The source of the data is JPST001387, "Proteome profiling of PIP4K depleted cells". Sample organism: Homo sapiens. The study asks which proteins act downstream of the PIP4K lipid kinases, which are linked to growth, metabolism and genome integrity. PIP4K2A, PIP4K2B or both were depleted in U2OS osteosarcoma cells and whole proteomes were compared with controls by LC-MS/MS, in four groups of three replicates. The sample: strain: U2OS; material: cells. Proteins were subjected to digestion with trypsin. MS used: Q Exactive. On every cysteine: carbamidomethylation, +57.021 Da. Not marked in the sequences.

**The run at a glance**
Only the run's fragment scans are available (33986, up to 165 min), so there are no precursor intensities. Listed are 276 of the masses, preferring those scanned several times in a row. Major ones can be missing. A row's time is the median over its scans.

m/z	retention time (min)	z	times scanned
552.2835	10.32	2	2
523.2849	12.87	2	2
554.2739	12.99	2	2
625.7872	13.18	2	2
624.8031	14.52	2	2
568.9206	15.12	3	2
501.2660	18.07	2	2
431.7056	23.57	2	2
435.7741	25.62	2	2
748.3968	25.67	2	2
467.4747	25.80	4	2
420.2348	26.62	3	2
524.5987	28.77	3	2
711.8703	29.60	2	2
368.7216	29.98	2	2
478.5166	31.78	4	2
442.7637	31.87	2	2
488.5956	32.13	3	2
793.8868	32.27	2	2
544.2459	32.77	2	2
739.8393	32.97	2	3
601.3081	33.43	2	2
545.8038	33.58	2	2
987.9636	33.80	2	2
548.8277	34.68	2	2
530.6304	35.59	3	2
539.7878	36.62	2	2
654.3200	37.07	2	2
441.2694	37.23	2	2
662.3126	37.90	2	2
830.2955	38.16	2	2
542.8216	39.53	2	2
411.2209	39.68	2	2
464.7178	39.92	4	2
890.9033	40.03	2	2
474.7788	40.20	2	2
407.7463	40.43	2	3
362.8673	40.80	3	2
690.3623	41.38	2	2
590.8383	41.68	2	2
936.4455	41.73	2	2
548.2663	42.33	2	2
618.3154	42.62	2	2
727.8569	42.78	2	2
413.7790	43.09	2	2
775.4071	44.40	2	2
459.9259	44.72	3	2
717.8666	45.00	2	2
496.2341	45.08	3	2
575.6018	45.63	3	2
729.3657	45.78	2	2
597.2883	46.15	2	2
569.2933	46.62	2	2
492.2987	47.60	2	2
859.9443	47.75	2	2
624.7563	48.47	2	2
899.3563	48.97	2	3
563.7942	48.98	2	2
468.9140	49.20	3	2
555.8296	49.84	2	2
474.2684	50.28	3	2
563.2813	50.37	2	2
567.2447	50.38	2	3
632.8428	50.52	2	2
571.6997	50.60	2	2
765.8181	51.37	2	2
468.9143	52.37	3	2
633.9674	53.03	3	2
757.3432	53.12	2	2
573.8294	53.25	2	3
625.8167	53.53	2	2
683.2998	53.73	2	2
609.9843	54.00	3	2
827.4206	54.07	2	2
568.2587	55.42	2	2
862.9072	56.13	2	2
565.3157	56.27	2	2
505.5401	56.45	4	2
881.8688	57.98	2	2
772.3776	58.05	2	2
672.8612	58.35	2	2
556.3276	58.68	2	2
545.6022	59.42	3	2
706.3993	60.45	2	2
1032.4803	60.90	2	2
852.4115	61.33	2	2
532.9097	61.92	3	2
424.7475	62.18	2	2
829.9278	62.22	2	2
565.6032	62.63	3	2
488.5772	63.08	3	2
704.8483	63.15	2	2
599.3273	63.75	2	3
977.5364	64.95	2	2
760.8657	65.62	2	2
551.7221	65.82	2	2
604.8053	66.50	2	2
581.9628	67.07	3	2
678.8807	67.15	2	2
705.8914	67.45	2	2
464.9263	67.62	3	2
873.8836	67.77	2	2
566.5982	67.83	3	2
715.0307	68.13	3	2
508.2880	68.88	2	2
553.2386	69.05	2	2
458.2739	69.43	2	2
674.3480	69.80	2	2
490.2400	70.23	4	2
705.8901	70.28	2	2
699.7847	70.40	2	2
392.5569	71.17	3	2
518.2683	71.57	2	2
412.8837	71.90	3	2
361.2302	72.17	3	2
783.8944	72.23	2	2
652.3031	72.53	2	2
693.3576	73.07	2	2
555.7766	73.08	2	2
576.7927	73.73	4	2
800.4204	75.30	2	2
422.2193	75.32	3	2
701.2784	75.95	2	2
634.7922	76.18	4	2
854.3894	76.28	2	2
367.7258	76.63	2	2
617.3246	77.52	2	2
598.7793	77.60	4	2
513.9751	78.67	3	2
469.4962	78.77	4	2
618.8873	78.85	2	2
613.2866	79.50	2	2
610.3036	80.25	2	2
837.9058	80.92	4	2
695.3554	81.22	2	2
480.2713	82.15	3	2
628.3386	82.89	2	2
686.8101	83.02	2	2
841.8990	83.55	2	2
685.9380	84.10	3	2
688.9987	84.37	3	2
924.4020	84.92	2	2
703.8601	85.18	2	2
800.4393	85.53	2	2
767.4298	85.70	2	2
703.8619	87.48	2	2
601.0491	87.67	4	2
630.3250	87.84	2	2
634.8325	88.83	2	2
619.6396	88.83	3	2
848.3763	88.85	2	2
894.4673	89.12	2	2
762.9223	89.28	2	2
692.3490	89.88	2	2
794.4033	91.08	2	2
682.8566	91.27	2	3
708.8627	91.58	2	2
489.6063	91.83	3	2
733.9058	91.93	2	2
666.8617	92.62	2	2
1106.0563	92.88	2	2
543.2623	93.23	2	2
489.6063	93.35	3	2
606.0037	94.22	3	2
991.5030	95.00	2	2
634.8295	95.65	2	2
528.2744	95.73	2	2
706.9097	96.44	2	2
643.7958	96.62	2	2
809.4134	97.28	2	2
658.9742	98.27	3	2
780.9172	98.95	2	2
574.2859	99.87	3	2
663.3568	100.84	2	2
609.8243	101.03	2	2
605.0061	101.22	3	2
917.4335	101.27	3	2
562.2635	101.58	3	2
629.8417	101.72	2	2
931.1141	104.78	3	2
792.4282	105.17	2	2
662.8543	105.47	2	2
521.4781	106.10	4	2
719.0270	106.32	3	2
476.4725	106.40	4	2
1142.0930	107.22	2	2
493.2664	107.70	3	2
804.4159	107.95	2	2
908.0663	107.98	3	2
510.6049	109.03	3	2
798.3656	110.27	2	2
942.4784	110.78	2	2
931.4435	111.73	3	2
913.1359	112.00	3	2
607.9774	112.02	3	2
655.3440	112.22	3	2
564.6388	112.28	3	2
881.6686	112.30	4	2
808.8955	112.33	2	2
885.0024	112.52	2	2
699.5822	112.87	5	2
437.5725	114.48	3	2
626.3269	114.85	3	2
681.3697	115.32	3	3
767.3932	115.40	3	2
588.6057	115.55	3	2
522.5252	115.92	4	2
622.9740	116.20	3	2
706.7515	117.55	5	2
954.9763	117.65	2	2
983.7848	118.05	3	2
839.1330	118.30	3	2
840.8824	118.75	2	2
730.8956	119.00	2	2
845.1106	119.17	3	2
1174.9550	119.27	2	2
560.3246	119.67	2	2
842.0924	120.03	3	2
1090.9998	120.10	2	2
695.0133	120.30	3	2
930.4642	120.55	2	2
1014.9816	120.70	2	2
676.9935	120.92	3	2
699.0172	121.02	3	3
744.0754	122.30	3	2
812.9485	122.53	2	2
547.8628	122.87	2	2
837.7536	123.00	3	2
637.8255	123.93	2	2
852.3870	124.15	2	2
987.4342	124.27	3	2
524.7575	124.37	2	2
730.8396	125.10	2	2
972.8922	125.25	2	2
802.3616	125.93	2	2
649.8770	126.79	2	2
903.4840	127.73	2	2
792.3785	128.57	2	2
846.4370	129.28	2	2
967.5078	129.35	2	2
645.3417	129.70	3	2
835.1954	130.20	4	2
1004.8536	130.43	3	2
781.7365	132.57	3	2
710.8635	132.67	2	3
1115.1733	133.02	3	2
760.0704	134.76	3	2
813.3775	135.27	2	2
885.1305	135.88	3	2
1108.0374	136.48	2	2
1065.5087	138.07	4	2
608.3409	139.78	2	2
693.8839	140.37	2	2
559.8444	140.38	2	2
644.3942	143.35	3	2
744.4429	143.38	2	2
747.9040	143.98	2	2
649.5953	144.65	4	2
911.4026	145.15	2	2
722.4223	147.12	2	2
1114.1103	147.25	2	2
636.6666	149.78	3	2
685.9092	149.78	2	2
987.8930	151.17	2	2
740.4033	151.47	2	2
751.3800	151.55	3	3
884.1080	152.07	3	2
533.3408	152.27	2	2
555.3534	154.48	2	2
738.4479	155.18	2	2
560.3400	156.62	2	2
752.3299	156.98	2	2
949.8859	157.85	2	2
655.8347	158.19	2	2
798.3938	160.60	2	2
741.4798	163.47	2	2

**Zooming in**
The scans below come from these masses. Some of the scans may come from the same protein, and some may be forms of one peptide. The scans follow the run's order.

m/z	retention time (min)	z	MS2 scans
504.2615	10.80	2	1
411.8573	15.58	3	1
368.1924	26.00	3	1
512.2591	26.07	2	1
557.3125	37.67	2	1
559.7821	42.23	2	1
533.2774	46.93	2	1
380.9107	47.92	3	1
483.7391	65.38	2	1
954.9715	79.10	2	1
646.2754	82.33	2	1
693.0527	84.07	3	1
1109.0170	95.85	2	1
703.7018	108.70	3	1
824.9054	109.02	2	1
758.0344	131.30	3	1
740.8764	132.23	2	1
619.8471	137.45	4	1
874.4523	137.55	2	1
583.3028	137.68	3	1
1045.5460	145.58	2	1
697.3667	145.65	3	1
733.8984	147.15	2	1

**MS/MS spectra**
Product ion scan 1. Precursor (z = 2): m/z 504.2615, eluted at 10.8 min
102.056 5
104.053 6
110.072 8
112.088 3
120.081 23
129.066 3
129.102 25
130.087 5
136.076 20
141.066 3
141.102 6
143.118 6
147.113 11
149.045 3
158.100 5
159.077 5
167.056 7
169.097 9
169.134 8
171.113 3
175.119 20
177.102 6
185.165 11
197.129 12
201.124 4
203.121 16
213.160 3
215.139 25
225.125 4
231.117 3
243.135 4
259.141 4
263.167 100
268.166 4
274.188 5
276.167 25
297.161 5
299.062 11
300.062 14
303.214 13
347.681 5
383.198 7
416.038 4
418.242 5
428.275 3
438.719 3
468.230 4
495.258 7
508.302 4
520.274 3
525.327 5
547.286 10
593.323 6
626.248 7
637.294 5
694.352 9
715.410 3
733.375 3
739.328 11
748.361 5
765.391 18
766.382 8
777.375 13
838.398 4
Shortlist: {"EIAFEDRK": "99%"}
From: Filamin-C (FLNC, Q14315)
Explained peaks:
102.056 5 a1
104.053 6 none
110.072 8 none
112.088 3 R-NH3 immonium
120.081 23 F immonium
129.066 3 none
129.102 25 y1-H2O
130.087 5 y1-NH3
136.076 20 none
141.066 3 none
141.102 6 none
143.118 6 none
147.113 11 y1
149.045 3 none
158.100 5 none
159.077 5 none
167.056 7 none
169.097 9 none
169.134 8 none
171.113 3 none
175.119 20 none
177.102 6 none
185.165 11 none
197.129 12 none
201.124 4 none
203.121 16 none
213.160 3 none
215.139 25 a2
225.125 4 b2-H2O
231.117 3 none
243.135 4 b2
259.141 4 none
263.167 100 none
268.166 4 none
274.188 5 none
276.167 25 none
297.161 5 none
299.062 11 none
300.062 14 none
303.214 13 y2
347.681 5 y5++
383.198 7 y6++
416.038 4 none
418.242 5 y3
428.275 3 none
438.719 3 none
468.230 4 none
495.258 7 prec-H2O++
508.302 4 none
520.274 3 none
525.327 5 none
547.286 10 y4
593.323 6 none
626.248 7 none
637.294 5 none
694.352 9 y5
715.410 3 none
733.375 3 none
739.328 11 none
748.361 5 y6-NH3
765.391 18 y6
766.382 8 none
777.375 13 none
838.398 4 none

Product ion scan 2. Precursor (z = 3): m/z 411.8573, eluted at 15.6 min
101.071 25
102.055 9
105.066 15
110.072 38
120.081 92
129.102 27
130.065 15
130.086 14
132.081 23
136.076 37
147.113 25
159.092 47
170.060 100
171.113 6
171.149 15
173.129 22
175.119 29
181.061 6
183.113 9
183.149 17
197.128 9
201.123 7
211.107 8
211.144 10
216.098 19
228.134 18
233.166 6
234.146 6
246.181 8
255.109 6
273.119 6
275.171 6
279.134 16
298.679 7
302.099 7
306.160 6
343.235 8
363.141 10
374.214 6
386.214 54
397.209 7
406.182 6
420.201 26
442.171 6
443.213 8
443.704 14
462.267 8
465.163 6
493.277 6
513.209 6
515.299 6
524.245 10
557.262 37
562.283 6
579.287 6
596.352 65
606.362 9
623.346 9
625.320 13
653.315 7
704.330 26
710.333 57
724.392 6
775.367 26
Shortlist: {"WGSQAFHNMR": "99%"}
From: Cytoplasmic aconitate hydratase (ACO1, P21399)
Explained peaks:
101.071 25 Q immonium
102.055 9 none
105.066 15 none
110.072 38 H immonium
120.081 92 F immonium
129.102 27 none
130.065 15 none
130.086 14 none
132.081 23 none
136.076 37 none
147.113 25 none
159.092 47 W immonium
170.060 100 none
171.113 6 none
171.149 15 none
173.129 22 none
175.119 29 y1
181.061 6 none
183.113 9 none
183.149 17 none
197.128 9 none
201.123 7 none
211.107 8 none
211.144 10 none
216.098 19 none
228.134 18 none
233.166 6 none
234.146 6 none
246.181 8 none
255.109 6 internal-GSQ-H2O
273.119 6 internal-GSQ
275.171 6 none
279.134 16 y4++
298.679 7 none
302.099 7 none
306.160 6 y2
343.235 8 none
363.141 10 none
374.214 6 none
386.214 54 none
397.209 7 none
406.182 6 prec-NH3+++
420.201 26 y3
442.171 6 b4-NH3
443.213 8 none
443.704 14 y7-NH3++
462.267 8 none
465.163 6 none
493.277 6 none
513.209 6 b5-NH3
515.299 6 none
524.245 10 y9++
557.262 37 y4
562.283 6 none
579.287 6 none
596.352 65 none
606.362 9 none
623.346 9 none
625.320 13 none
653.315 7 none
704.330 26 y5
710.333 57 none
724.392 6 none
775.367 26 y6

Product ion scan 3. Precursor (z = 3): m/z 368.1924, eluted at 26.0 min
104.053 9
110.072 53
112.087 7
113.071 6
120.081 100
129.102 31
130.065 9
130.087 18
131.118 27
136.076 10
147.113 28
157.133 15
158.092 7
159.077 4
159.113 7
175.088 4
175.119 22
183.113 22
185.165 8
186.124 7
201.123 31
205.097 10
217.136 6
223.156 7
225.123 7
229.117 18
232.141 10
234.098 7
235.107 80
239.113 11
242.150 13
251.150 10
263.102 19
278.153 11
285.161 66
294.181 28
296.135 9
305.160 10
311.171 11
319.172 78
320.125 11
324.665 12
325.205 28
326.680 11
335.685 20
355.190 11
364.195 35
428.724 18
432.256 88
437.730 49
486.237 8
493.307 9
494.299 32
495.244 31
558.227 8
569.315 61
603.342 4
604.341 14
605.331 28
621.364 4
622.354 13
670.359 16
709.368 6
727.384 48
Shortlist: {"IDFGTHISGR": "99%"}
From: Methionine aminopeptidase 2 (METAP2, P50579)
Explained peaks:
104.053 9 none
110.072 53 H immonium
112.087 7 R-NH3 immonium
113.071 6 none
120.081 100 F immonium
129.102 31 none
130.065 9 none
130.087 18 none
131.118 27 none
136.076 10 none
147.113 28 none
157.133 15 none
158.092 7 y1-NH3
159.077 4 internal-GT
159.113 7 none
175.088 4 none
175.119 22 y1
183.113 22 none
185.165 8 none
186.124 7 none
201.123 31 a2
205.097 10 internal-FG
217.136 6 none
223.156 7 internal-HI-CO
225.123 7 none
229.117 18 b2
232.141 10 y2
234.098 7 none
235.107 80 internal-DF-CO
239.113 11 internal-TH
242.150 13 none
251.150 10 internal-HI
263.102 19 internal-DF
278.153 11 none
285.161 66 y5++
294.181 28 none
296.135 9 internal-GTH
305.160 10 none
311.171 11 none
319.172 78 y3
320.125 11 internal-DFG
324.665 12 none
325.205 28 none
326.680 11 y6-H2O++
335.685 20 y6++
355.190 11 y7-H2O++
364.195 35 y7++
428.724 18 y8-H2O++
432.256 88 y4
437.730 49 y8++
486.237 8 y9-H2O++
493.307 9 none
494.299 32 none
495.244 31 y9++
558.227 8 none
569.315 61 y5
603.342 4 none
604.341 14 none
605.331 28 none
621.364 4 none
622.354 13 none
670.359 16 y6
709.368 6 y7-H2O
727.384 48 y7

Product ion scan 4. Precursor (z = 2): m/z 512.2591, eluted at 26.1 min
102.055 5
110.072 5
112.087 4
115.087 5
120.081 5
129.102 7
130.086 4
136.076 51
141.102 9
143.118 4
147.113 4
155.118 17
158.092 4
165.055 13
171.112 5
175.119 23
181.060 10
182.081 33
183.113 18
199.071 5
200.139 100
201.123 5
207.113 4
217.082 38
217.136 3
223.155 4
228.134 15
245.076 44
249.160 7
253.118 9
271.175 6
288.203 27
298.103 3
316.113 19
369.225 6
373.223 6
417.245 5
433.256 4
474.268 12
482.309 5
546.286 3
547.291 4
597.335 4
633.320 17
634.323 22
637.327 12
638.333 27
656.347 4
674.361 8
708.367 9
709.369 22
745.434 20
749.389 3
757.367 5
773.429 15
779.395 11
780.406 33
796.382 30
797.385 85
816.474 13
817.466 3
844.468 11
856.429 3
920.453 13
Shortlist: {"NIYSEELR": "99%"}
From: Prelamin-A/C (LMNA, P02545)
Explained peaks:
102.055 5 E immonium
110.072 5 none
112.087 4 R-NH3 immonium
115.087 5 none
120.081 5 none
129.102 7 none
130.086 4 none
136.076 51 Y immonium
141.102 9 none
143.118 4 none
147.113 4 none
155.118 17 none
158.092 4 y1-NH3
165.055 13 none
171.112 5 none
175.119 23 y1
181.060 10 none
182.081 33 none
183.113 18 none
199.071 5 none
200.139 100 a2
201.123 5 none
207.113 4 none
217.082 38 none
217.136 3 none
223.155 4 none
228.134 15 b2
245.076 44 none
249.160 7 none
253.118 9 none
271.175 6 y2-NH3
288.203 27 y2
298.103 3 none
316.113 19 none
369.225 6 none
373.223 6 none
417.245 5 y3
433.256 4 none
474.268 12 none
482.309 5 none
546.286 3 y4
547.291 4 none
597.335 4 none
633.320 17 y5
634.323 22 none
637.327 12 none
638.333 27 none
656.347 4 none
674.361 8 none
708.367 9 none
709.369 22 none
745.434 20 none
749.389 3 none
757.367 5 none
773.429 15 none
779.395 11 none
780.406 33 none
796.382 30 y6
797.385 85 none
816.474 13 none
817.466 3 none
844.468 11 none
856.429 3 none
920.453 13 none

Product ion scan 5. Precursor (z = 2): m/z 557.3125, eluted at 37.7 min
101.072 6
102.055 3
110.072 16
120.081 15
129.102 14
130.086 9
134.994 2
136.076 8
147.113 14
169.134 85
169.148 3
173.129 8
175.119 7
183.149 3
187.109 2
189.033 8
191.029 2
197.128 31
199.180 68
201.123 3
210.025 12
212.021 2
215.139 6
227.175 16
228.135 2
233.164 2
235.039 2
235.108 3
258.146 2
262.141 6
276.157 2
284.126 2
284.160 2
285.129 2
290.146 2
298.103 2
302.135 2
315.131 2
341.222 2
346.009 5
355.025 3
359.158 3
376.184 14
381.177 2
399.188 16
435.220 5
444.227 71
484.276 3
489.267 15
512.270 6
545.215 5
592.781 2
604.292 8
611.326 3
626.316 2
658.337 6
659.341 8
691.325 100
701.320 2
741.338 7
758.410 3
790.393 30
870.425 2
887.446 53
Shortlist: {"LIPVSDINDK": "99%"}
From: Amidophosphoribosyltransferase (PPAT, Q06203)
Explained peaks:
101.072 6 none
102.055 3 none
110.072 16 none
120.081 15 none
129.102 14 y1-H2O
130.086 9 y1-NH3
134.994 2 none
136.076 8 none
147.113 14 y1
169.134 85 internal-PV-CO
169.148 3 none
173.129 8 none
175.119 7 none
183.149 3 none
187.109 2 internal-VS
189.033 8 none
191.029 2 none
197.128 31 internal-PV
199.180 68 a2
201.123 3 none
210.025 12 none
212.021 2 none
215.139 6 none
227.175 16 b2
228.135 2 internal-IN
233.164 2 none
235.039 2 none
235.108 3 none
258.146 2 none
262.141 6 y2
276.157 2 none
284.126 2 internal-VSD-H2O
284.160 2 internal-PVS
285.129 2 none
290.146 2 none
298.103 2 none
302.135 2 internal-VSD
315.131 2 none
341.222 2 none
346.009 5 none
355.025 3 none
359.158 3 y3-NH3
376.184 14 y3
381.177 2 none
399.188 16 internal-PVSD
435.220 5 y8-H2O++
444.227 71 y8++
484.276 3 none
489.267 15 y4
512.270 6 internal-PVSDI
545.215 5 none
592.781 2 none
604.292 8 y5
611.326 3 none
626.316 2 internal-PVSDIN
658.337 6 none
659.341 8 none
691.325 100 y6
701.320 2 none
741.338 7 none
758.410 3 none
790.393 30 y7
870.425 2 y8-NH3
887.446 53 y8

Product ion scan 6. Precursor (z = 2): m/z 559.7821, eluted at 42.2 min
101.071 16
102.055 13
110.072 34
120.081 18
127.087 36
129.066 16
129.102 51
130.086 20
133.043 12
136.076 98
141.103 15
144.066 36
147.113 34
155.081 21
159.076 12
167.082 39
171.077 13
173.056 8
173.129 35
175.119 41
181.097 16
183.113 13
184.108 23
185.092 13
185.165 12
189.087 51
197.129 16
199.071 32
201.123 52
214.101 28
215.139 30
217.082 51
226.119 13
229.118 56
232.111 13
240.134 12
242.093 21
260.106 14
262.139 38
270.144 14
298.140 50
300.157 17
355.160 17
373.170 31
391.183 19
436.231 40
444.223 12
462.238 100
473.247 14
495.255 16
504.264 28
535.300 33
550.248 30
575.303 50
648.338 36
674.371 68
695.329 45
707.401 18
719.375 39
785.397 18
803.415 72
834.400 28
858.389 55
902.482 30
Shortlist: {"DTVEVALEDK": "99%"}
From: Filamin-C (FLNC, Q14315)
Explained peaks:
101.071 16 none
102.055 13 E immonium
110.072 34 none
120.081 18 none
127.087 36 none
129.066 16 none
129.102 51 y1-H2O
130.086 20 y1-NH3
133.043 12 none
136.076 98 none
141.103 15 none
144.066 36 none
147.113 34 y1
155.081 21 none
159.076 12 none
167.082 39 none
171.077 13 none
173.056 8 none
173.129 35 none
175.119 41 none
181.097 16 none
183.113 13 none
184.108 23 none
185.092 13 none
185.165 12 none
189.087 51 a2
197.129 16 none
199.071 32 b2-H2O
201.123 52 none
214.101 28 none
215.139 30 none
217.082 51 b2
226.119 13 none
229.118 56 none
232.111 13 none
240.134 12 none
242.093 21 none
260.106 14 none
262.139 38 y2
270.144 14 none
298.140 50 b3-H2O
300.157 17 internal-EVA
355.160 17 none
373.170 31 y3-H2O
391.183 19 y3
436.231 40 none
444.223 12 none
462.238 100 none
473.247 14 none
495.255 16 none
504.264 28 y4
535.300 33 none
550.248 30 none
575.303 50 y5
648.338 36 none
674.371 68 y6
695.329 45 none
707.401 18 none
719.375 39 none
785.397 18 y7-H2O
803.415 72 y7
834.400 28 none
858.389 55 none
902.482 30 y8
Likely co-fragmented peptide: GDLDASVPSMK, 2+, precursor 560.27. Ions: 173.056 = b2 | 462.238 = y4 | 648.338 = y6 | 719.375 = y7 | 834.400 = y8

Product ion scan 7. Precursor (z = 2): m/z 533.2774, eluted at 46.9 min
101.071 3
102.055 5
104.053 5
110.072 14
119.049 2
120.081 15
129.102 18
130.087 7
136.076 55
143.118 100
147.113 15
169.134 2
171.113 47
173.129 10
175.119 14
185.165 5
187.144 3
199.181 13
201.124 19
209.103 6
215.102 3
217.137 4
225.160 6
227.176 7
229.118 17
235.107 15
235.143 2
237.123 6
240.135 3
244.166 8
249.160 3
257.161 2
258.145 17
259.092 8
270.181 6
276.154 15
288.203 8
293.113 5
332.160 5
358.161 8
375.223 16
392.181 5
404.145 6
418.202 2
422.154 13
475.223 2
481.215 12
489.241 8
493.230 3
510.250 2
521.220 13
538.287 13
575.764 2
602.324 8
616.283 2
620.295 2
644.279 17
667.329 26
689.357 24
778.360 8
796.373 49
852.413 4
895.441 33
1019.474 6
Shortlist: {"GLVEEYVEK": "99%"}
From: Mapk-regulated corepressor-interacting protein 1 (MCRIP1, C9JLW8)
Explained peaks:
101.071 3 none
102.055 5 E immonium
104.053 5 none
110.072 14 none
119.049 2 none
120.081 15 none
129.102 18 y1-H2O
130.087 7 y1-NH3
136.076 55 Y immonium
143.118 100 a2
147.113 15 y1
169.134 2 none
171.113 47 b2
173.129 10 none
175.119 14 none
185.165 5 none
187.144 3 none
199.181 13 none
201.124 19 internal-VE-CO
209.103 6 none
215.102 3 none
217.137 4 none
225.160 6 none
227.176 7 none
229.118 17 internal-VE
235.107 15 none
235.143 2 none
237.123 6 none
240.135 3 none
244.166 8 none
249.160 3 none
257.161 2 none
258.145 17 y2-H2O
259.092 8 internal-EE
270.181 6 b3
276.154 15 y2
288.203 8 none
293.113 5 internal-EY
332.160 5 none
358.161 8 internal-VEE
375.223 16 y3
392.181 5 internal-EYV
404.145 6 internal-EEY-H2O
418.202 2 none
422.154 13 internal-EEY
475.223 2 none
481.215 12 none
489.241 8 none
493.230 3 none
510.250 2 b5-H2O
521.220 13 internal-VEEY
538.287 13 y4
575.764 2 none
602.324 8 none
616.283 2 none
620.295 2 none
644.279 17 none
667.329 26 y5
689.357 24 none
778.360 8 y6-H2O
796.373 49 y6
852.413 4 none
895.441 33 y7
1019.474 6 none

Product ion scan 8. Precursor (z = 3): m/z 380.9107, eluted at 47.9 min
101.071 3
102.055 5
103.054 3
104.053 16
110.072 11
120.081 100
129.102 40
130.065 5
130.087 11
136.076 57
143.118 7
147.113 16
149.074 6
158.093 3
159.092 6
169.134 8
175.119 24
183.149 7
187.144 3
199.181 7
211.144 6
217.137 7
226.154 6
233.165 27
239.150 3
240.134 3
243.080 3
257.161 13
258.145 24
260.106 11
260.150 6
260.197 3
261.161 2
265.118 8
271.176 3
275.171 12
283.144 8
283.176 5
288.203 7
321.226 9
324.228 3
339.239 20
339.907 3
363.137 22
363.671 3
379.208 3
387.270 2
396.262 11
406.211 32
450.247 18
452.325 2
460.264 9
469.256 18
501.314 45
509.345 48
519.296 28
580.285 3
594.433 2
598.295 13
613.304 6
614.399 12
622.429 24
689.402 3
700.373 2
Shortlist: {"KPIIGILMQK": "99%"}
From: Gamma-glutamyl hydrolase (GGH, Q92820)
Explained peaks:
101.071 3 Q immonium
102.055 5 none
103.054 3 none
104.053 16 M immonium
110.072 11 none
120.081 100 none
129.102 40 y1-H2O
130.065 5 none
130.087 11 y1-NH3
136.076 57 none
143.118 7 none
147.113 16 y1
149.074 6 none
158.093 3 none
159.092 6 none
169.134 8 none
175.119 24 none
183.149 7 none
187.144 3 none
199.181 7 none
211.144 6 none
217.137 7 none
226.154 6 b2
233.165 27 none
239.150 3 none
240.134 3 none
243.080 3 none
257.161 13 y2-H2O
258.145 24 y2-NH3
260.106 11 none
260.150 6 y4++
260.197 3 none
261.161 2 none
265.118 8 none
271.176 3 none
275.171 12 y2
283.144 8 none
283.176 5 none
288.203 7 none
321.226 9 b3-H2O
324.228 3 internal-PII
339.239 20 b3
339.907 3 none
363.137 22 none
363.671 3 none
379.208 3 none
387.270 2 none
396.262 11 none
406.211 32 y3
450.247 18 none
452.325 2 b4
460.264 9 none
469.256 18 none
501.314 45 none
509.345 48 b5
519.296 28 y4
580.285 3 none
594.433 2 a6
598.295 13 none
613.304 6 none
614.399 12 none
622.429 24 b6
689.402 3 y6
700.373 2 none

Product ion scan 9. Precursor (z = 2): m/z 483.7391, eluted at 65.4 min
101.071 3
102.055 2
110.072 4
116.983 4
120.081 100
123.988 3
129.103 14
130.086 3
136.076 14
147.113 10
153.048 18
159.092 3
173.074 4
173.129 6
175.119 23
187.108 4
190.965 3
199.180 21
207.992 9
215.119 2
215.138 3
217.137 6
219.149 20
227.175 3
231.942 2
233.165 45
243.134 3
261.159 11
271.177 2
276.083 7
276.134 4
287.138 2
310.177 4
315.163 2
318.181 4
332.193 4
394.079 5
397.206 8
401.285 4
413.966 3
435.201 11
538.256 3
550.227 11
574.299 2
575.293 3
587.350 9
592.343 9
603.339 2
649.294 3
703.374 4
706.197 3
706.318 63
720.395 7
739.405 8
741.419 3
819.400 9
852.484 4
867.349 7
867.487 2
Shortlist: {"FLGVDMER": "99%"}
From: Ras GTPase-activating-like protein IQGAP3 (IQGAP3, Q86VI3)
Explained peaks:
101.071 3 none
102.055 2 E immonium
110.072 4 none
116.983 4 none
120.081 100 F immonium
123.988 3 none
129.103 14 none
130.086 3 none
136.076 14 none
147.113 10 none
153.048 18 none
159.092 3 none
173.074 4 none
173.129 6 none
175.119 23 y1
187.108 4 none
190.965 3 none
199.180 21 none
207.992 9 none
215.119 2 none
215.138 3 none
217.137 6 none
219.149 20 none
227.175 3 none
231.942 2 none
233.165 45 a2
243.134 3 none
261.159 11 b2
271.177 2 none
276.083 7 none
276.134 4 none
287.138 2 y2-NH3
310.177 4 none
315.163 2 none
318.181 4 b3
332.193 4 none
394.079 5 none
397.206 8 none
401.285 4 none
413.966 3 none
435.201 11 y3
538.256 3 none
550.227 11 y4
574.299 2 none
575.293 3 none
587.350 9 none
592.343 9 none
603.339 2 none
649.294 3 y5
703.374 4 none
706.197 3 none
706.318 63 y6
720.395 7 none
739.405 8 none
741.419 3 none
819.400 9 y7
852.484 4 none
867.349 7 none
867.487 2 none

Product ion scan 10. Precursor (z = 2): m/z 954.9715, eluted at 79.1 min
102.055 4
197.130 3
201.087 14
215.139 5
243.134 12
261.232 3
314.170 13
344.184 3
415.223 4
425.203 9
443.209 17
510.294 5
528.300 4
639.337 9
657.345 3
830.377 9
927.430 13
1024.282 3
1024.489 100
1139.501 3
Shortlist: {"ELAEITLDPPPNCSAGPK": "90%"}
From: Ubiquitin-conjugating enzyme E2 E2 (UBE2E2, Q96LR5) (or a close relative)
Explained peaks:
102.055 4 a1
197.130 3 none
201.087 14 internal-AE
215.139 5 a2
243.134 12 b2
261.232 3 none
314.170 13 b3
344.184 3 none
415.223 4 none
425.203 9 b4-H2O
443.209 17 b4
510.294 5 none
528.300 4 none
639.337 9 b6-H2O
657.345 3 b6
830.377 9 y8
927.430 13 y9
1024.282 3 none
1024.489 100 y10
1139.501 3 y11

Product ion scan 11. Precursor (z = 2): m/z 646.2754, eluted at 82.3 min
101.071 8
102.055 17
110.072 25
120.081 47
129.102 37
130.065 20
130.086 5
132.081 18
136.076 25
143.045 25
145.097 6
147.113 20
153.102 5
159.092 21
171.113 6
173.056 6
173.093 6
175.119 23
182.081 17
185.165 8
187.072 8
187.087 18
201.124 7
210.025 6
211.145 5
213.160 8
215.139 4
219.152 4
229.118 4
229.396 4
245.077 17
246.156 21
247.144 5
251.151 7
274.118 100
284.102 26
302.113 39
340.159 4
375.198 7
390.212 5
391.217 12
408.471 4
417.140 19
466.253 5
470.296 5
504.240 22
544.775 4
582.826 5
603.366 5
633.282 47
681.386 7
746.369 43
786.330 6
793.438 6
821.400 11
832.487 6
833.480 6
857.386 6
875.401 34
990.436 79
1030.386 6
Shortlist: {"DWDELEEEAR": "99%"}
From: FACT complex subunit SPT16 (SUPT16H, Q9Y5B9)
Explained peaks:
101.071 8 none
102.055 17 E immonium
110.072 25 none
120.081 47 none
129.102 37 none
130.065 20 none
130.086 5 none
132.081 18 none
136.076 25 none
143.045 25 none
145.097 6 none
147.113 20 none
153.102 5 none
159.092 21 W immonium
171.113 6 none
173.056 6 none
173.093 6 none
175.119 23 y1
182.081 17 none
185.165 8 none
187.072 8 none
187.087 18 none
201.124 7 none
210.025 6 none
211.145 5 none
213.160 8 none
215.139 4 none
219.152 4 none
229.118 4 none
229.396 4 none
245.077 17 internal-DE
246.156 21 y2
247.144 5 none
251.151 7 none
274.118 100 a2
284.102 26 b2-H2O
302.113 39 b2
340.159 4 none
375.198 7 y3
390.212 5 none
391.217 12 none
408.471 4 none
417.140 19 b3
466.253 5 none
470.296 5 none
504.240 22 y4
544.775 4 none
582.826 5 none
603.366 5 none
633.282 47 y5
681.386 7 none
746.369 43 y6
786.330 6 none
793.438 6 none
821.400 11 none
832.487 6 none
833.480 6 none
857.386 6 none
875.401 34 y7
990.436 79 y8
1030.386 6 none

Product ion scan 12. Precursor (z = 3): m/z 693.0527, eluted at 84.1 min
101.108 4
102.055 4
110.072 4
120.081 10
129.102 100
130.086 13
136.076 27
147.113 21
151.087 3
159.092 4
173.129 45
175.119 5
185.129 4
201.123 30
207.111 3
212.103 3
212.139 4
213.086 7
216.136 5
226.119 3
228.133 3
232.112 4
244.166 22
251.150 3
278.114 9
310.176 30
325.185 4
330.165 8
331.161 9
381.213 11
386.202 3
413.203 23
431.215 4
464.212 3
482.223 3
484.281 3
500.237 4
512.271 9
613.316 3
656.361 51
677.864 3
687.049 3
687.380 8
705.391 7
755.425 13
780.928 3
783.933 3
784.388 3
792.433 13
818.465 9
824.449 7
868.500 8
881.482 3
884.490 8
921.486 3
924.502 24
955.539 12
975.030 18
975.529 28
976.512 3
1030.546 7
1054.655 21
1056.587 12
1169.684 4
Shortlist: {"KTSLSFLNRPDLPNLAYK": "99%"}
From: Palmitoyl-protein thioesterase ABHD10, mitochondrial (ABHD10, Q9NUJ1)
Explained peaks:
101.108 4 a1
102.055 4 none
110.072 4 none
120.081 10 F immonium
129.102 100 y1-H2O
130.086 13 y1-NH3
136.076 27 Y immonium
147.113 21 y1
151.087 3 none
159.092 4 b3++
173.129 45 none
175.119 5 none
185.129 4 none
201.123 30 none
207.111 3 none
212.103 3 none
212.139 4 b2-H2O
213.086 7 none
216.136 5 none
226.119 3 none
228.133 3 none
232.112 4 none
244.166 22 none
251.150 3 none
278.114 9 none
310.176 30 y2
325.185 4 internal-LPN
330.165 8 none
331.161 9 none
381.213 11 y3
386.202 3 none
413.203 23 none
431.215 4 none
464.212 3 none
482.223 3 none
484.281 3 none
500.237 4 none
512.271 9 none
613.316 3 none
656.361 51 none
677.864 3 none
687.049 3 prec-H2O+++
687.380 8 prec-NH3+++
705.391 7 y6
755.425 13 none
780.928 3 y13++
783.933 3 none
784.388 3 none
792.433 13 b14++
818.465 9 y7
824.449 7 y14++
868.500 8 none
881.482 3 none
884.490 8 b16++
921.486 3 none
924.502 24 y16++
955.539 12 none
975.030 18 y17++
975.529 28 y17++ 13C
976.512 3 none
1030.546 7 y9
1054.655 21 none
1056.587 12 none
1169.684 4 none

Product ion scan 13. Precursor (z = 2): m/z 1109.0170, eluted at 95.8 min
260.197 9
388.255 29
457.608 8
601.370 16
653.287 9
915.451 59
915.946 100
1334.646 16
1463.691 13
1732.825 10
Shortlist: {"DAGSGPPATEGSMDTLENVQLK": "90%"}
From: Testis-specific Y-encoded-like protein 5 (TSPYL5, Q86VY4)
Explained peaks:
260.197 9 y2
388.255 29 y3
457.608 8 none
601.370 16 y5
653.287 9 b8
915.451 59 y17++
915.946 100 y17++ 13C
1334.646 16 y12
1463.691 13 y13
1732.825 10 y16

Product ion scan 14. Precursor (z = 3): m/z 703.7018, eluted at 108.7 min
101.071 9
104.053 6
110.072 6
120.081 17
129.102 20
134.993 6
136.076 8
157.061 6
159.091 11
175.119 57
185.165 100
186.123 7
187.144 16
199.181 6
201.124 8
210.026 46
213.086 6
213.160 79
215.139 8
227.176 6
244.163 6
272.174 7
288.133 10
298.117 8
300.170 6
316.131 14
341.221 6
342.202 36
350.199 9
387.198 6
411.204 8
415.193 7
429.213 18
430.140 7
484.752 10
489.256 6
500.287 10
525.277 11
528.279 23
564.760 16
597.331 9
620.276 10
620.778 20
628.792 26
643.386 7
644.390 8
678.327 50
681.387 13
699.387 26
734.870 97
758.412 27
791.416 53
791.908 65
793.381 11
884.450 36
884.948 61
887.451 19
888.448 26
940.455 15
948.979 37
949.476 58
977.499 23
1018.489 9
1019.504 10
Shortlist: {"LVEWIIVQCGPDVGRPDR": "99%"}
From: Transgelin (TAGLN, Q01995)
Explained peaks:
101.071 9 Q immonium
104.053 6 none
110.072 6 none
120.081 17 none
129.102 20 none
134.993 6 none
136.076 8 none
157.061 6 none
159.091 11 W immonium
175.119 57 y1
185.165 100 a2
186.123 7 none
187.144 16 none
199.181 6 internal-II-CO
201.124 8 none
210.026 46 none
213.086 6 internal-PD
213.160 79 b2
215.139 8 none
227.176 6 internal-II
244.163 6 none
272.174 7 internal-WI-CO
288.133 10 internal-EW-CO
298.117 8 internal-EW-H2O
300.170 6 internal-WI
316.131 14 internal-EW
341.221 6 none
342.202 36 b3
350.199 9 y6++
387.198 6 y3
411.204 8 internal-EWI-H2O
415.193 7 none
429.213 18 internal-EWI
430.140 7 internal-CGPD
484.752 10 y9++
489.256 6 none
500.287 10 a4
525.277 11 internal-PDVGR
528.279 23 b4
564.760 16 y10++
597.331 9 none
620.276 10 y11-NH3++
620.778 20 none
628.792 26 y11++
643.386 7 none
644.390 8 none
678.327 50 y12++
681.387 13 none
699.387 26 y6
734.870 97 y13++
758.412 27 none
791.416 53 y14++
791.908 65 none
793.381 11 none
884.450 36 y15++
884.948 61 y15++ 13C
887.451 19 none
888.448 26 none
940.455 15 y16-NH3++
948.979 37 y16++
949.476 58 y16++ 13C
977.499 23 none
1018.489 9 none
1019.504 10 none

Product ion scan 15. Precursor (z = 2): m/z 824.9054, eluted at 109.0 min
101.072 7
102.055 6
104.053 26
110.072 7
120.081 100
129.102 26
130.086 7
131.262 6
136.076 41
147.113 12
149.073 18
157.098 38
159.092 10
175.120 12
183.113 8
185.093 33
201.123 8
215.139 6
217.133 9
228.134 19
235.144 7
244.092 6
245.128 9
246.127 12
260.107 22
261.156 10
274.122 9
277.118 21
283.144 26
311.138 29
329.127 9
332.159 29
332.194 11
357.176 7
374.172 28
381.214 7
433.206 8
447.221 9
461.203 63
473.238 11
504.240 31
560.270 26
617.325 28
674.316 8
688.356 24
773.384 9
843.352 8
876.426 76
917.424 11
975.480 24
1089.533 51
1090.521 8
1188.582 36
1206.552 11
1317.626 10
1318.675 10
Shortlist: {"SPFEVNVGMALGDANK": "99%"}
From: Filamin-C (FLNC, Q14315)
Explained peaks:
101.072 7 none
102.055 6 E immonium
104.053 26 M immonium
110.072 7 none
120.081 100 F immonium
129.102 26 y1-H2O
130.086 7 y1-NH3
131.262 6 none
136.076 41 none
147.113 12 y1
149.073 18 none
157.098 38 a2
159.092 10 none
175.120 12 none
183.113 8 none
185.093 33 b2
201.123 8 none
215.139 6 none
217.133 9 internal-PF-CO
228.134 19 none
235.144 7 none
244.092 6 internal-GDA
245.128 9 internal-PF
246.127 12 none
260.107 22 internal-GMA
261.156 10 y2
274.122 9 none
277.118 21 internal-FE
283.144 26 none
311.138 29 none
329.127 9 none
332.159 29 b3
332.194 11 y3
357.176 7 internal-ALGD
374.172 28 internal-PFE
381.214 7 none
433.206 8 a4
447.221 9 y4
461.203 63 b4
473.238 11 internal-PFEV
504.240 31 y5
560.270 26 b5
617.325 28 y6
674.316 8 b6
688.356 24 y7
773.384 9 b7
843.352 8 none
876.426 76 y9
917.424 11 none
975.480 24 y10
1089.533 51 y11
1090.521 8 none
1188.582 36 none
1206.552 11 none
1317.626 10 b13
1318.675 10 none

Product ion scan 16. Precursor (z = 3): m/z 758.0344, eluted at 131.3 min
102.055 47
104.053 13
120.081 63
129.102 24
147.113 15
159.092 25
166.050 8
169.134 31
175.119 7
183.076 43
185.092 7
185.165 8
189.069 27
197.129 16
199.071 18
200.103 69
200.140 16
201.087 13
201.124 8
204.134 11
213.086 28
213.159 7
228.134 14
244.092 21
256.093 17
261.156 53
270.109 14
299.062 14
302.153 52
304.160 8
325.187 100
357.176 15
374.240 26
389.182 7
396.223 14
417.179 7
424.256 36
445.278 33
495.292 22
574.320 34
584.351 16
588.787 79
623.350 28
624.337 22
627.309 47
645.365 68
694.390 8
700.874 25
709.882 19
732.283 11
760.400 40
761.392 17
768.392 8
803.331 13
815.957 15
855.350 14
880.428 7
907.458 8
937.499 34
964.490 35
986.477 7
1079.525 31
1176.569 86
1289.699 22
Shortlist: {"AQPVQVAEGSEPDGFWEALGGK": "98%"}
From: Gelsolin (GSN, P06396)
Explained peaks:
102.055 47 E immonium
104.053 13 none
120.081 63 F immonium
129.102 24 y1-H2O
147.113 15 y1
159.092 25 W immonium
166.050 8 none
169.134 31 internal-PV-CO
175.119 7 none
183.076 43 b2-NH3
185.092 7 internal-PD-CO
185.165 8 none
189.069 27 none
197.129 16 internal-PV
199.071 18 none
200.103 69 b2
200.140 16 internal-VQ-CO
201.087 13 internal-AE
201.124 8 none
204.134 11 y2
213.086 28 internal-PD
213.159 7 none
228.134 14 internal-VQ
244.092 21 none
256.093 17 none
261.156 53 y3
270.109 14 internal-PDG
299.062 14 none
302.153 52 none
304.160 8 none
325.187 100 internal-QPV
357.176 15 internal-VAEG
374.240 26 y4
389.182 7 none
396.223 14 b4
417.179 7 internal-PDGF
424.256 36 internal-PVQV
445.278 33 y5
495.292 22 internal-PVQVA
574.320 34 y6
584.351 16 none
588.787 79 y11++
623.350 28 b6
624.337 22 internal-PVQVAE
627.309 47 none
645.365 68 none
694.390 8 b7
700.874 25 none
709.882 19 none
732.283 11 none
760.400 40 y7
761.392 17 none
768.392 8 none
803.331 13 none
815.957 15 none
855.350 14 none
880.428 7 none
907.458 8 none
937.499 34 none
964.490 35 y9
986.477 7 none
1079.525 31 y10
1176.569 86 y11
1289.699 22 none

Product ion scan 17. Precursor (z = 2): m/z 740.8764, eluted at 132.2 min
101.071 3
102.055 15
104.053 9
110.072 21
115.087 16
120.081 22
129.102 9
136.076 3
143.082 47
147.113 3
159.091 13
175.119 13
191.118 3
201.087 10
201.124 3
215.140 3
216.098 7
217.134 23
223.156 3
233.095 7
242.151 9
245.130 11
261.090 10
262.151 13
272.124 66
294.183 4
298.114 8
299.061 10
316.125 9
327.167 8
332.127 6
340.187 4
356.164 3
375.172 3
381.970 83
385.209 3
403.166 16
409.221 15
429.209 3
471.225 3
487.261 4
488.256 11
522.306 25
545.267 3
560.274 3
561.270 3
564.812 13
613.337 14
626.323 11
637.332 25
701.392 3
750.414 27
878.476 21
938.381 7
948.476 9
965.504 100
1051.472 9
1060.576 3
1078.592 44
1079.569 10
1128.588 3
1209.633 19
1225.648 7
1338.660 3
Shortlist: {"AAEMLSQLDLFSR": "99%"}
From: Immunoglobulin-binding protein 1 (IGBP1, P78318)
Explained peaks:
101.071 3 Q immonium
102.055 15 E immonium
104.053 9 M immonium
110.072 21 none
115.087 16 a2
120.081 22 F immonium
129.102 9 none
136.076 3 none
143.082 47 b2
147.113 3 none
159.091 13 none
175.119 13 y1
191.118 3 none
201.087 10 internal-AE
201.124 3 internal-LS
215.140 3 none
216.098 7 internal-SQ
217.134 23 none
223.156 3 none
233.095 7 internal-EM-CO
242.151 9 internal-QL
245.130 11 none
261.090 10 internal-EM
262.151 13 y2
272.124 66 b3
294.183 4 none
298.114 8 none
299.061 10 none
316.125 9 none
327.167 8 none
332.127 6 internal-AEM
340.187 4 none
356.164 3 none
375.172 3 a4
381.970 83 none
385.209 3 none
403.166 16 b4
409.221 15 y3
429.209 3 none
471.225 3 none
487.261 4 none
488.256 11 none
522.306 25 y4
545.267 3 none
560.274 3 none
561.270 3 none
564.812 13 none
613.337 14 none
626.323 11 none
637.332 25 y5
701.392 3 none
750.414 27 y6
878.476 21 y7
938.381 7 none
948.476 9 y8-NH3
965.504 100 y8
1051.472 9 none
1060.576 3 y9-H2O
1078.592 44 y9
1079.569 10 none
1128.588 3 none
1209.633 19 y10
1225.648 7 none
1338.660 3 y11

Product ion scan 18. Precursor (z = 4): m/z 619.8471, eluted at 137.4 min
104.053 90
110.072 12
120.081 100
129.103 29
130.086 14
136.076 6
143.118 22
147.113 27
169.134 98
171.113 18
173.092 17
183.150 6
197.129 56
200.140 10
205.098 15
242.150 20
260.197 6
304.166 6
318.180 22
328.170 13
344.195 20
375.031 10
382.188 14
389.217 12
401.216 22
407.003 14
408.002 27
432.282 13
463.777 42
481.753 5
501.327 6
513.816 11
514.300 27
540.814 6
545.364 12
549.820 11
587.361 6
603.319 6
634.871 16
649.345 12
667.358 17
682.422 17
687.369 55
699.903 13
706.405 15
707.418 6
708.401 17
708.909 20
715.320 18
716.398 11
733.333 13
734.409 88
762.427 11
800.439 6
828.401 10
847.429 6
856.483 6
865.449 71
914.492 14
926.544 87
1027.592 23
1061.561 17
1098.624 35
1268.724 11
Shortlist: {"KYETVIMPVFGIATPFHIATIK": "99%"}
From: FACT complex subunit SPT16 (SUPT16H, Q9Y5B9)
Explained peaks:
104.053 90 M immonium
110.072 12 H immonium
120.081 100 F immonium
129.103 29 y1-H2O
130.086 14 y1-NH3
136.076 6 Y immonium
143.118 22 internal-GI-CO
147.113 27 y1
169.134 98 internal-PV-CO
171.113 18 internal-GI
173.092 17 internal-AT
183.150 6 none
197.129 56 internal-PV
200.140 10 none
205.098 15 internal-FG
242.150 20 internal-GIA
260.197 6 y2
304.166 6 internal-VFG
318.180 22 internal-FGI
328.170 13 internal-MPV
344.195 20 internal-PVF
375.031 10 none
382.188 14 internal-PFH
389.217 12 internal-FGIA
401.216 22 internal-PVFG
407.003 14 none
408.002 27 none
432.282 13 y4
463.777 42 y8++
481.753 5 b8++
501.327 6 none
513.816 11 none
514.300 27 y9++
540.814 6 y10-H2O++
545.364 12 y5
549.820 11 y10++
587.361 6 none
603.319 6 b5-H2O
634.871 16 y12++
649.345 12 none
667.358 17 internal-PFHIAT
682.422 17 y6
687.369 55 none
699.903 13 none
706.405 15 none
707.418 6 none
708.401 17 y13++
708.909 20 y13++ 13C
715.320 18 none
716.398 11 b6-H2O
733.333 13 none
734.409 88 b6
762.427 11 none
800.439 6 none
828.401 10 none
847.429 6 b7-H2O
856.483 6 none
865.449 71 b7
914.492 14 none
926.544 87 y8
1027.592 23 y9
1061.561 17 b9
1098.624 35 y10
1268.724 11 y12

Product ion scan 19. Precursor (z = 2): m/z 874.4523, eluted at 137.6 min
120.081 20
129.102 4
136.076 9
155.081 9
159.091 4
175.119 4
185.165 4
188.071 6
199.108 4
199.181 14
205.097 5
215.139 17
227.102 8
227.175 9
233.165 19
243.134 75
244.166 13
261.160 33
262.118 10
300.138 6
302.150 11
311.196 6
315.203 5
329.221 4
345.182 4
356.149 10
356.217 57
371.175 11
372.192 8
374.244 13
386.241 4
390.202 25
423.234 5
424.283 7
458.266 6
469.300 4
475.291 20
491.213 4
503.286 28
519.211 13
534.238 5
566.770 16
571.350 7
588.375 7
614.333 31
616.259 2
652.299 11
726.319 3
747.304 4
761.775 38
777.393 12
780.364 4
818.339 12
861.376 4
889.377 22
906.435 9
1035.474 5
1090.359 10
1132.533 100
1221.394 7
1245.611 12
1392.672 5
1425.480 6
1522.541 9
Shortlist: {"LELFLPEEYPMAAPK": "99%"}
From: Ubiquitin-conjugating enzyme E2 N (UBE2N, P61088)
Explained peaks:
120.081 20 F immonium
129.102 4 y1-H2O
136.076 9 Y immonium
155.081 9 none
159.091 4 none
175.119 4 none
185.165 4 none
188.071 6 none
199.108 4 internal-PE-CO
199.181 14 none
205.097 5 none
215.139 17 a2
227.102 8 internal-PE
227.175 9 none
233.165 19 internal-LF-CO
243.134 75 b2
244.166 13 y2
261.160 33 internal-LF
262.118 10 none
300.138 6 internal-PMA
302.150 11 none
311.196 6 none
315.203 5 y3
329.221 4 none
345.182 4 none
356.149 10 none
356.217 57 b3
371.175 11 internal-PMAA
372.192 8 internal-ELF-H2O
374.244 13 internal-LFL
386.241 4 y4
390.202 25 internal-ELF
423.234 5 none
424.283 7 none
458.266 6 none
469.300 4 none
475.291 20 a4
491.213 4 none
503.286 28 b4
519.211 13 internal-PEEY
534.238 5 none
566.770 16 y10++
571.350 7 none
588.375 7 none
614.333 31 y6
616.259 2 internal-PEEYP
652.299 11 none
726.319 3 none
747.304 4 internal-PEEYPM
761.775 38 none
777.393 12 y7
780.364 4 none
818.339 12 none
861.376 4 none
889.377 22 none
906.435 9 y8
1035.474 5 y9
1090.359 10 none
1132.533 100 y10
1221.394 7 none
1245.611 12 y11
1392.672 5 none
1425.480 6 none
1522.541 9 none

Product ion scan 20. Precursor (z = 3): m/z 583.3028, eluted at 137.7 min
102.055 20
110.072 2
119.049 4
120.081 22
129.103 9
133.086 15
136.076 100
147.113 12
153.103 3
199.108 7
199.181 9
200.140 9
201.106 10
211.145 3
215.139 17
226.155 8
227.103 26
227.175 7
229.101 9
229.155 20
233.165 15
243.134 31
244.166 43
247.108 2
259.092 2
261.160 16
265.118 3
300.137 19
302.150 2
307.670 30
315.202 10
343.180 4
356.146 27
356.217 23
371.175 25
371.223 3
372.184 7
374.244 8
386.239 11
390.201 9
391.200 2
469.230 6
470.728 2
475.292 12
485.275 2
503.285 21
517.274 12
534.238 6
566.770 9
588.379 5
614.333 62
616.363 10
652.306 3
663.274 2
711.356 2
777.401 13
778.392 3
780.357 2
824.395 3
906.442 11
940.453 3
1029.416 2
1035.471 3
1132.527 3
The same neutral mass as scan 19, in a different charge state and at about the same time. Shared peaks include that scan's y3, y4, y6, y7, y8, y9, y10 and y10++.
Shortlist: {"LELFLPEEYPMAAPK": "99%"}
From: Ubiquitin-conjugating enzyme E2 N (UBE2N, P61088)
Explained peaks:
102.055 20 E immonium
110.072 2 none
119.049 4 none
120.081 22 F immonium
129.103 9 y1-H2O
133.086 15 none
136.076 100 Y immonium
147.113 12 y1
153.103 3 none
199.108 7 internal-PE-CO
199.181 9 none
200.140 9 none
201.106 10 internal-PM-CO
211.145 3 internal-LP
215.139 17 a2
226.155 8 y2-H2O
227.103 26 internal-PE
227.175 7 none
229.101 9 internal-PM
229.155 20 none
233.165 15 internal-LF-CO
243.134 31 b2
244.166 43 y2
247.108 2 none
259.092 2 internal-EE
261.160 16 internal-LF
265.118 3 none
300.137 19 internal-PMA
302.150 2 none
307.670 30 y6++
315.202 10 y3
343.180 4 none
356.146 27 internal-PEE
356.217 23 b3
371.175 25 internal-PMAA
371.223 3 none
372.184 7 none
374.244 8 internal-LFL
386.239 11 y4
390.201 9 internal-ELF
391.200 2 none
469.230 6 internal-LPEE
470.728 2 none
475.292 12 a4
485.275 2 b4-H2O
503.285 21 b4
517.274 12 y5
534.238 6 none
566.770 9 y10++
588.379 5 a5
614.333 62 y6
616.363 10 b5
652.306 3 none
663.274 2 none
711.356 2 none
777.401 13 y7
778.392 3 none
780.357 2 none
824.395 3 none
906.442 11 y8
940.453 3 none
1029.416 2 none
1035.471 3 y9
1132.527 3 y10

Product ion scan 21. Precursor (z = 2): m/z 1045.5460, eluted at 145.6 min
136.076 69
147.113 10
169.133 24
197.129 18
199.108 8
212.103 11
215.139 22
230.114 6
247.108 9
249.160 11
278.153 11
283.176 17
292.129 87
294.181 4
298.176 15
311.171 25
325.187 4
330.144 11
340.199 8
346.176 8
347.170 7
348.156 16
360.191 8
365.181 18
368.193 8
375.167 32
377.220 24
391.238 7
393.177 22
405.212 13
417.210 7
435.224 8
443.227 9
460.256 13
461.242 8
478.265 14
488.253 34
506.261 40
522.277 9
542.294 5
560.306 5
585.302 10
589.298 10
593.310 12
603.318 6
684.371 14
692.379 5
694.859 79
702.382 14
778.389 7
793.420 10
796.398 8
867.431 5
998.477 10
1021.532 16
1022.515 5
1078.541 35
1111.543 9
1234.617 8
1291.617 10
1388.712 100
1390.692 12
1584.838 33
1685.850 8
Shortlist: {"AGYITPVPGGVGPMTVAMLMK": "99%"}
From: Bifunctional methylenetetrahydrofolate dehydrogenase/cyclohydrolase, mitochondrial (MTHFD2, P13995)
Explained peaks:
136.076 69 Y immonium
147.113 10 y1
169.133 24 internal-PV-CO
197.129 18 internal-PV
199.108 8 internal-TP
212.103 11 internal-PGG
215.139 22 internal-IT
230.114 6 none
247.108 9 none
249.160 11 none
278.153 11 y2
283.176 17 none
292.129 87 b3
294.181 4 internal-PVP
298.176 15 internal-TPV
311.171 25 internal-VPGG
325.187 4 none
330.144 11 none
340.199 8 none
346.176 8 none
347.170 7 none
348.156 16 none
360.191 8 none
365.181 18 none
368.193 8 internal-PGGVG
375.167 32 none
377.220 24 a4
391.238 7 y3
393.177 22 none
405.212 13 b4
417.210 7 none
435.224 8 internal-GYIT
443.227 9 none
460.256 13 none
461.242 8 none
478.265 14 a5
488.253 34 b5-H2O
506.261 40 b5
522.277 9 y4
542.294 5 none
560.306 5 none
585.302 10 b6-H2O
589.298 10 none
593.310 12 y5
603.318 6 b6
684.371 14 b7-H2O
692.379 5 y6
694.859 79 y14++
702.382 14 b7
778.389 7 none
793.420 10 y7
796.398 8 none
867.431 5 none
998.477 10 none
1021.532 16 y9
1022.515 5 none
1078.541 35 y10
1111.543 9 none
1234.617 8 y12
1291.617 10 none
1388.712 100 y14
1390.692 12 none
1584.838 33 y16
1685.850 8 none

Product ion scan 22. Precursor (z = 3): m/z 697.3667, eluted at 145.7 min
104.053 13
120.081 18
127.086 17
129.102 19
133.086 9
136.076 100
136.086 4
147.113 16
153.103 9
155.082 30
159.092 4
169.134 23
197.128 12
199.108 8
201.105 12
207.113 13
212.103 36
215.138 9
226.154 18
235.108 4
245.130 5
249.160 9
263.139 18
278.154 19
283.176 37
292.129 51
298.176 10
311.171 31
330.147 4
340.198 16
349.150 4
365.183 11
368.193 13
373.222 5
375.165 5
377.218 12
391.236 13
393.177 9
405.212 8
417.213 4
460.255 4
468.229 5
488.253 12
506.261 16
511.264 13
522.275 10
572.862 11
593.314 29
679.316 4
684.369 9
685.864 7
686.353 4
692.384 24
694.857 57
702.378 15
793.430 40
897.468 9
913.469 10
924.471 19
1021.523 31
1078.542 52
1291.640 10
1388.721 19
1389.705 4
The same neutral mass as scan 21, in a different charge state and at about the same time. Recurring here: scan 21's y3, y4, y5, y6, y7, y9, y10 and y14++.
Shortlist: {"AGYITPVPGGVGPMTVAMLMK": "99%"}
From: Bifunctional methylenetetrahydrofolate dehydrogenase/cyclohydrolase, mitochondrial (MTHFD2, P13995)
Explained peaks:
104.053 13 M immonium
120.081 18 none
127.086 17 internal-PG-CO
129.102 19 y1-H2O
133.086 9 none
136.076 100 Y immonium
136.086 4 none
147.113 16 y1
153.103 9 none
155.082 30 internal-PG
159.092 4 none
169.134 23 internal-PV-CO
197.128 12 internal-PV
199.108 8 internal-TP
201.105 12 none
207.113 13 none
212.103 36 internal-PGG
215.138 9 internal-IT
226.154 18 none
235.108 4 none
245.130 5 internal-ML
249.160 9 none
263.139 18 none
278.154 19 y2
283.176 37 none
292.129 51 b3
298.176 10 internal-TPV
311.171 31 internal-VPGG
330.147 4 internal-PMT
340.198 16 none
349.150 4 none
365.183 11 none
368.193 13 internal-PGGVG
373.222 5 none
375.165 5 none
377.218 12 a4
391.236 13 y3
393.177 9 none
405.212 8 b4
417.213 4 none
460.255 4 none
468.229 5 none
488.253 12 b5-H2O
506.261 16 b5
511.264 13 y9++
522.275 10 y4
572.862 11 none
593.314 29 y5
679.316 4 none
684.369 9 b7-H2O
685.864 7 none
686.353 4 none
692.384 24 y6
694.857 57 y14++
702.378 15 b7
793.430 40 y7
897.468 9 none
913.469 10 b10
924.471 19 y8
1021.523 31 y9
1078.542 52 y10
1291.640 10 none
1388.721 19 none
1389.705 4 none

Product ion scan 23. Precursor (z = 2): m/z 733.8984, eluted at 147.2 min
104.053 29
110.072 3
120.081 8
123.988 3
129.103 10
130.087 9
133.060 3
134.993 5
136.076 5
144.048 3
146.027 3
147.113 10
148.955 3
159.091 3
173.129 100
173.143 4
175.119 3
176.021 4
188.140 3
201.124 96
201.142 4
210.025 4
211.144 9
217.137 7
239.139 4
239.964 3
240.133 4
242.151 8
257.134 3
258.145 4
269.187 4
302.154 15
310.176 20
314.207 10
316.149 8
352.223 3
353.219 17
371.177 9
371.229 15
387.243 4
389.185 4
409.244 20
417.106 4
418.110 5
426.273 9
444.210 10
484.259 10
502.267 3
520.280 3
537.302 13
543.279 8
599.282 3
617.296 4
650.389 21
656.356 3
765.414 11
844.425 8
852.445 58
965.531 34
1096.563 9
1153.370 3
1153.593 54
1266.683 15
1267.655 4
Shortlist: {"SLLGMLSDLQVYK": "99%"}
From: Cullin-4A (CUL4A, Q13619)
Explained peaks:
104.053 29 M immonium
110.072 3 none
120.081 8 none
123.988 3 none
129.103 10 y1-H2O
130.087 9 y1-NH3
133.060 3 none
134.993 5 none
136.076 5 Y immonium
144.048 3 none
146.027 3 none
147.113 10 y1
148.955 3 none
159.091 3 none
173.129 100 a2
173.143 4 none
175.119 3 none
176.021 4 none
188.140 3 none
201.124 96 b2
201.142 4 none
210.025 4 none
211.144 9 none
217.137 7 none
239.139 4 none
239.964 3 none
240.133 4 none
242.151 8 internal-LQ
257.134 3 none
258.145 4 none
269.187 4 none
302.154 15 internal-LGM
310.176 20 y2
314.207 10 b3
316.149 8 internal-LSD
352.223 3 none
353.219 17 b4-H2O
371.177 9 none
371.229 15 b4
387.243 4 none
389.185 4 internal-GMLS
409.244 20 y3
417.106 4 none
418.110 5 none
426.273 9 none
444.210 10 internal-SDLQ
484.259 10 b5-H2O
502.267 3 b5
520.280 3 y4-NH3
537.302 13 y4
543.279 8 none
599.282 3 none
617.296 4 none
650.389 21 y5
656.356 3 none
765.414 11 y6
844.425 8 none
852.445 58 y7
965.531 34 y8
1096.563 9 y9
1153.370 3 none
1153.593 54 y10
1266.683 15 y11
1267.655 4 none

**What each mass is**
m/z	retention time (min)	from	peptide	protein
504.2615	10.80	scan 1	EIAFEDRK	FLNC
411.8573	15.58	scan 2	WGSQAFHNMR	ACO1
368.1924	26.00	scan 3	IDFGTHISGR	METAP2
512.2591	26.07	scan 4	NIYSEELR	LMNA
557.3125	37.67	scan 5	LIPVSDINDK	PPAT
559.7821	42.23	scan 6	DTVEVALEDK	FLNC
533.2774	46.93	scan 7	GLVEEYVEK	MCRIP1
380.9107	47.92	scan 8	KPIIGILMQK	GGH
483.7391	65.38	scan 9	FLGVDMER	IQGAP3
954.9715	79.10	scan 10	ELAEITLDPPPNCSAGPK	UBE2E2 (or a close relative)
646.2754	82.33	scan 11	DWDELEEEAR	SUPT16H
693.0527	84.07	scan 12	KTSLSFLNRPDLPNLAYK	ABHD10
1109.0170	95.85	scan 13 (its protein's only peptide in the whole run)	DAGSGPPATEGSMDTLENVQLK	TSPYL5 (rests on one peptide)
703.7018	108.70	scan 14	LVEWIIVQCGPDVGRPDR	TAGLN
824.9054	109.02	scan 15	SPFEVNVGMALGDANK	FLNC
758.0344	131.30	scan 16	AQPVQVAEGSEPDGFWEALGGK	GSN
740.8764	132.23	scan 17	AAEMLSQLDLFSR	IGBP1
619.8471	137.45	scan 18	KYETVIMPVFGIATPFHIATIK	SUPT16H
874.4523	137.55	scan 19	LELFLPEEYPMAAPK	UBE2N
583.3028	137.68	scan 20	LELFLPEEYPMAAPK	UBE2N
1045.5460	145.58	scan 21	AGYITPVPGGVGPMTVAMLMK	MTHFD2
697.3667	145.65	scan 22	AGYITPVPGGVGPMTVAMLMK	MTHFD2
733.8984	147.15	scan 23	SLLGMLSDLQVYK	CUL4A

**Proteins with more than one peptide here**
- Scans 1, 6 and 15: 3 peptides of Filamin-C (FLNC, Q14315). These scans cover residues 362-377, 422-431 and 2358-2365 of its 2725 residues.
- Scans 11 and 18: 2 peptides of FACT complex subunit SPT16 (SUPT16H, Q9Y5B9). These scans cover residues 534-555 and 989-998 of its 1047 residues.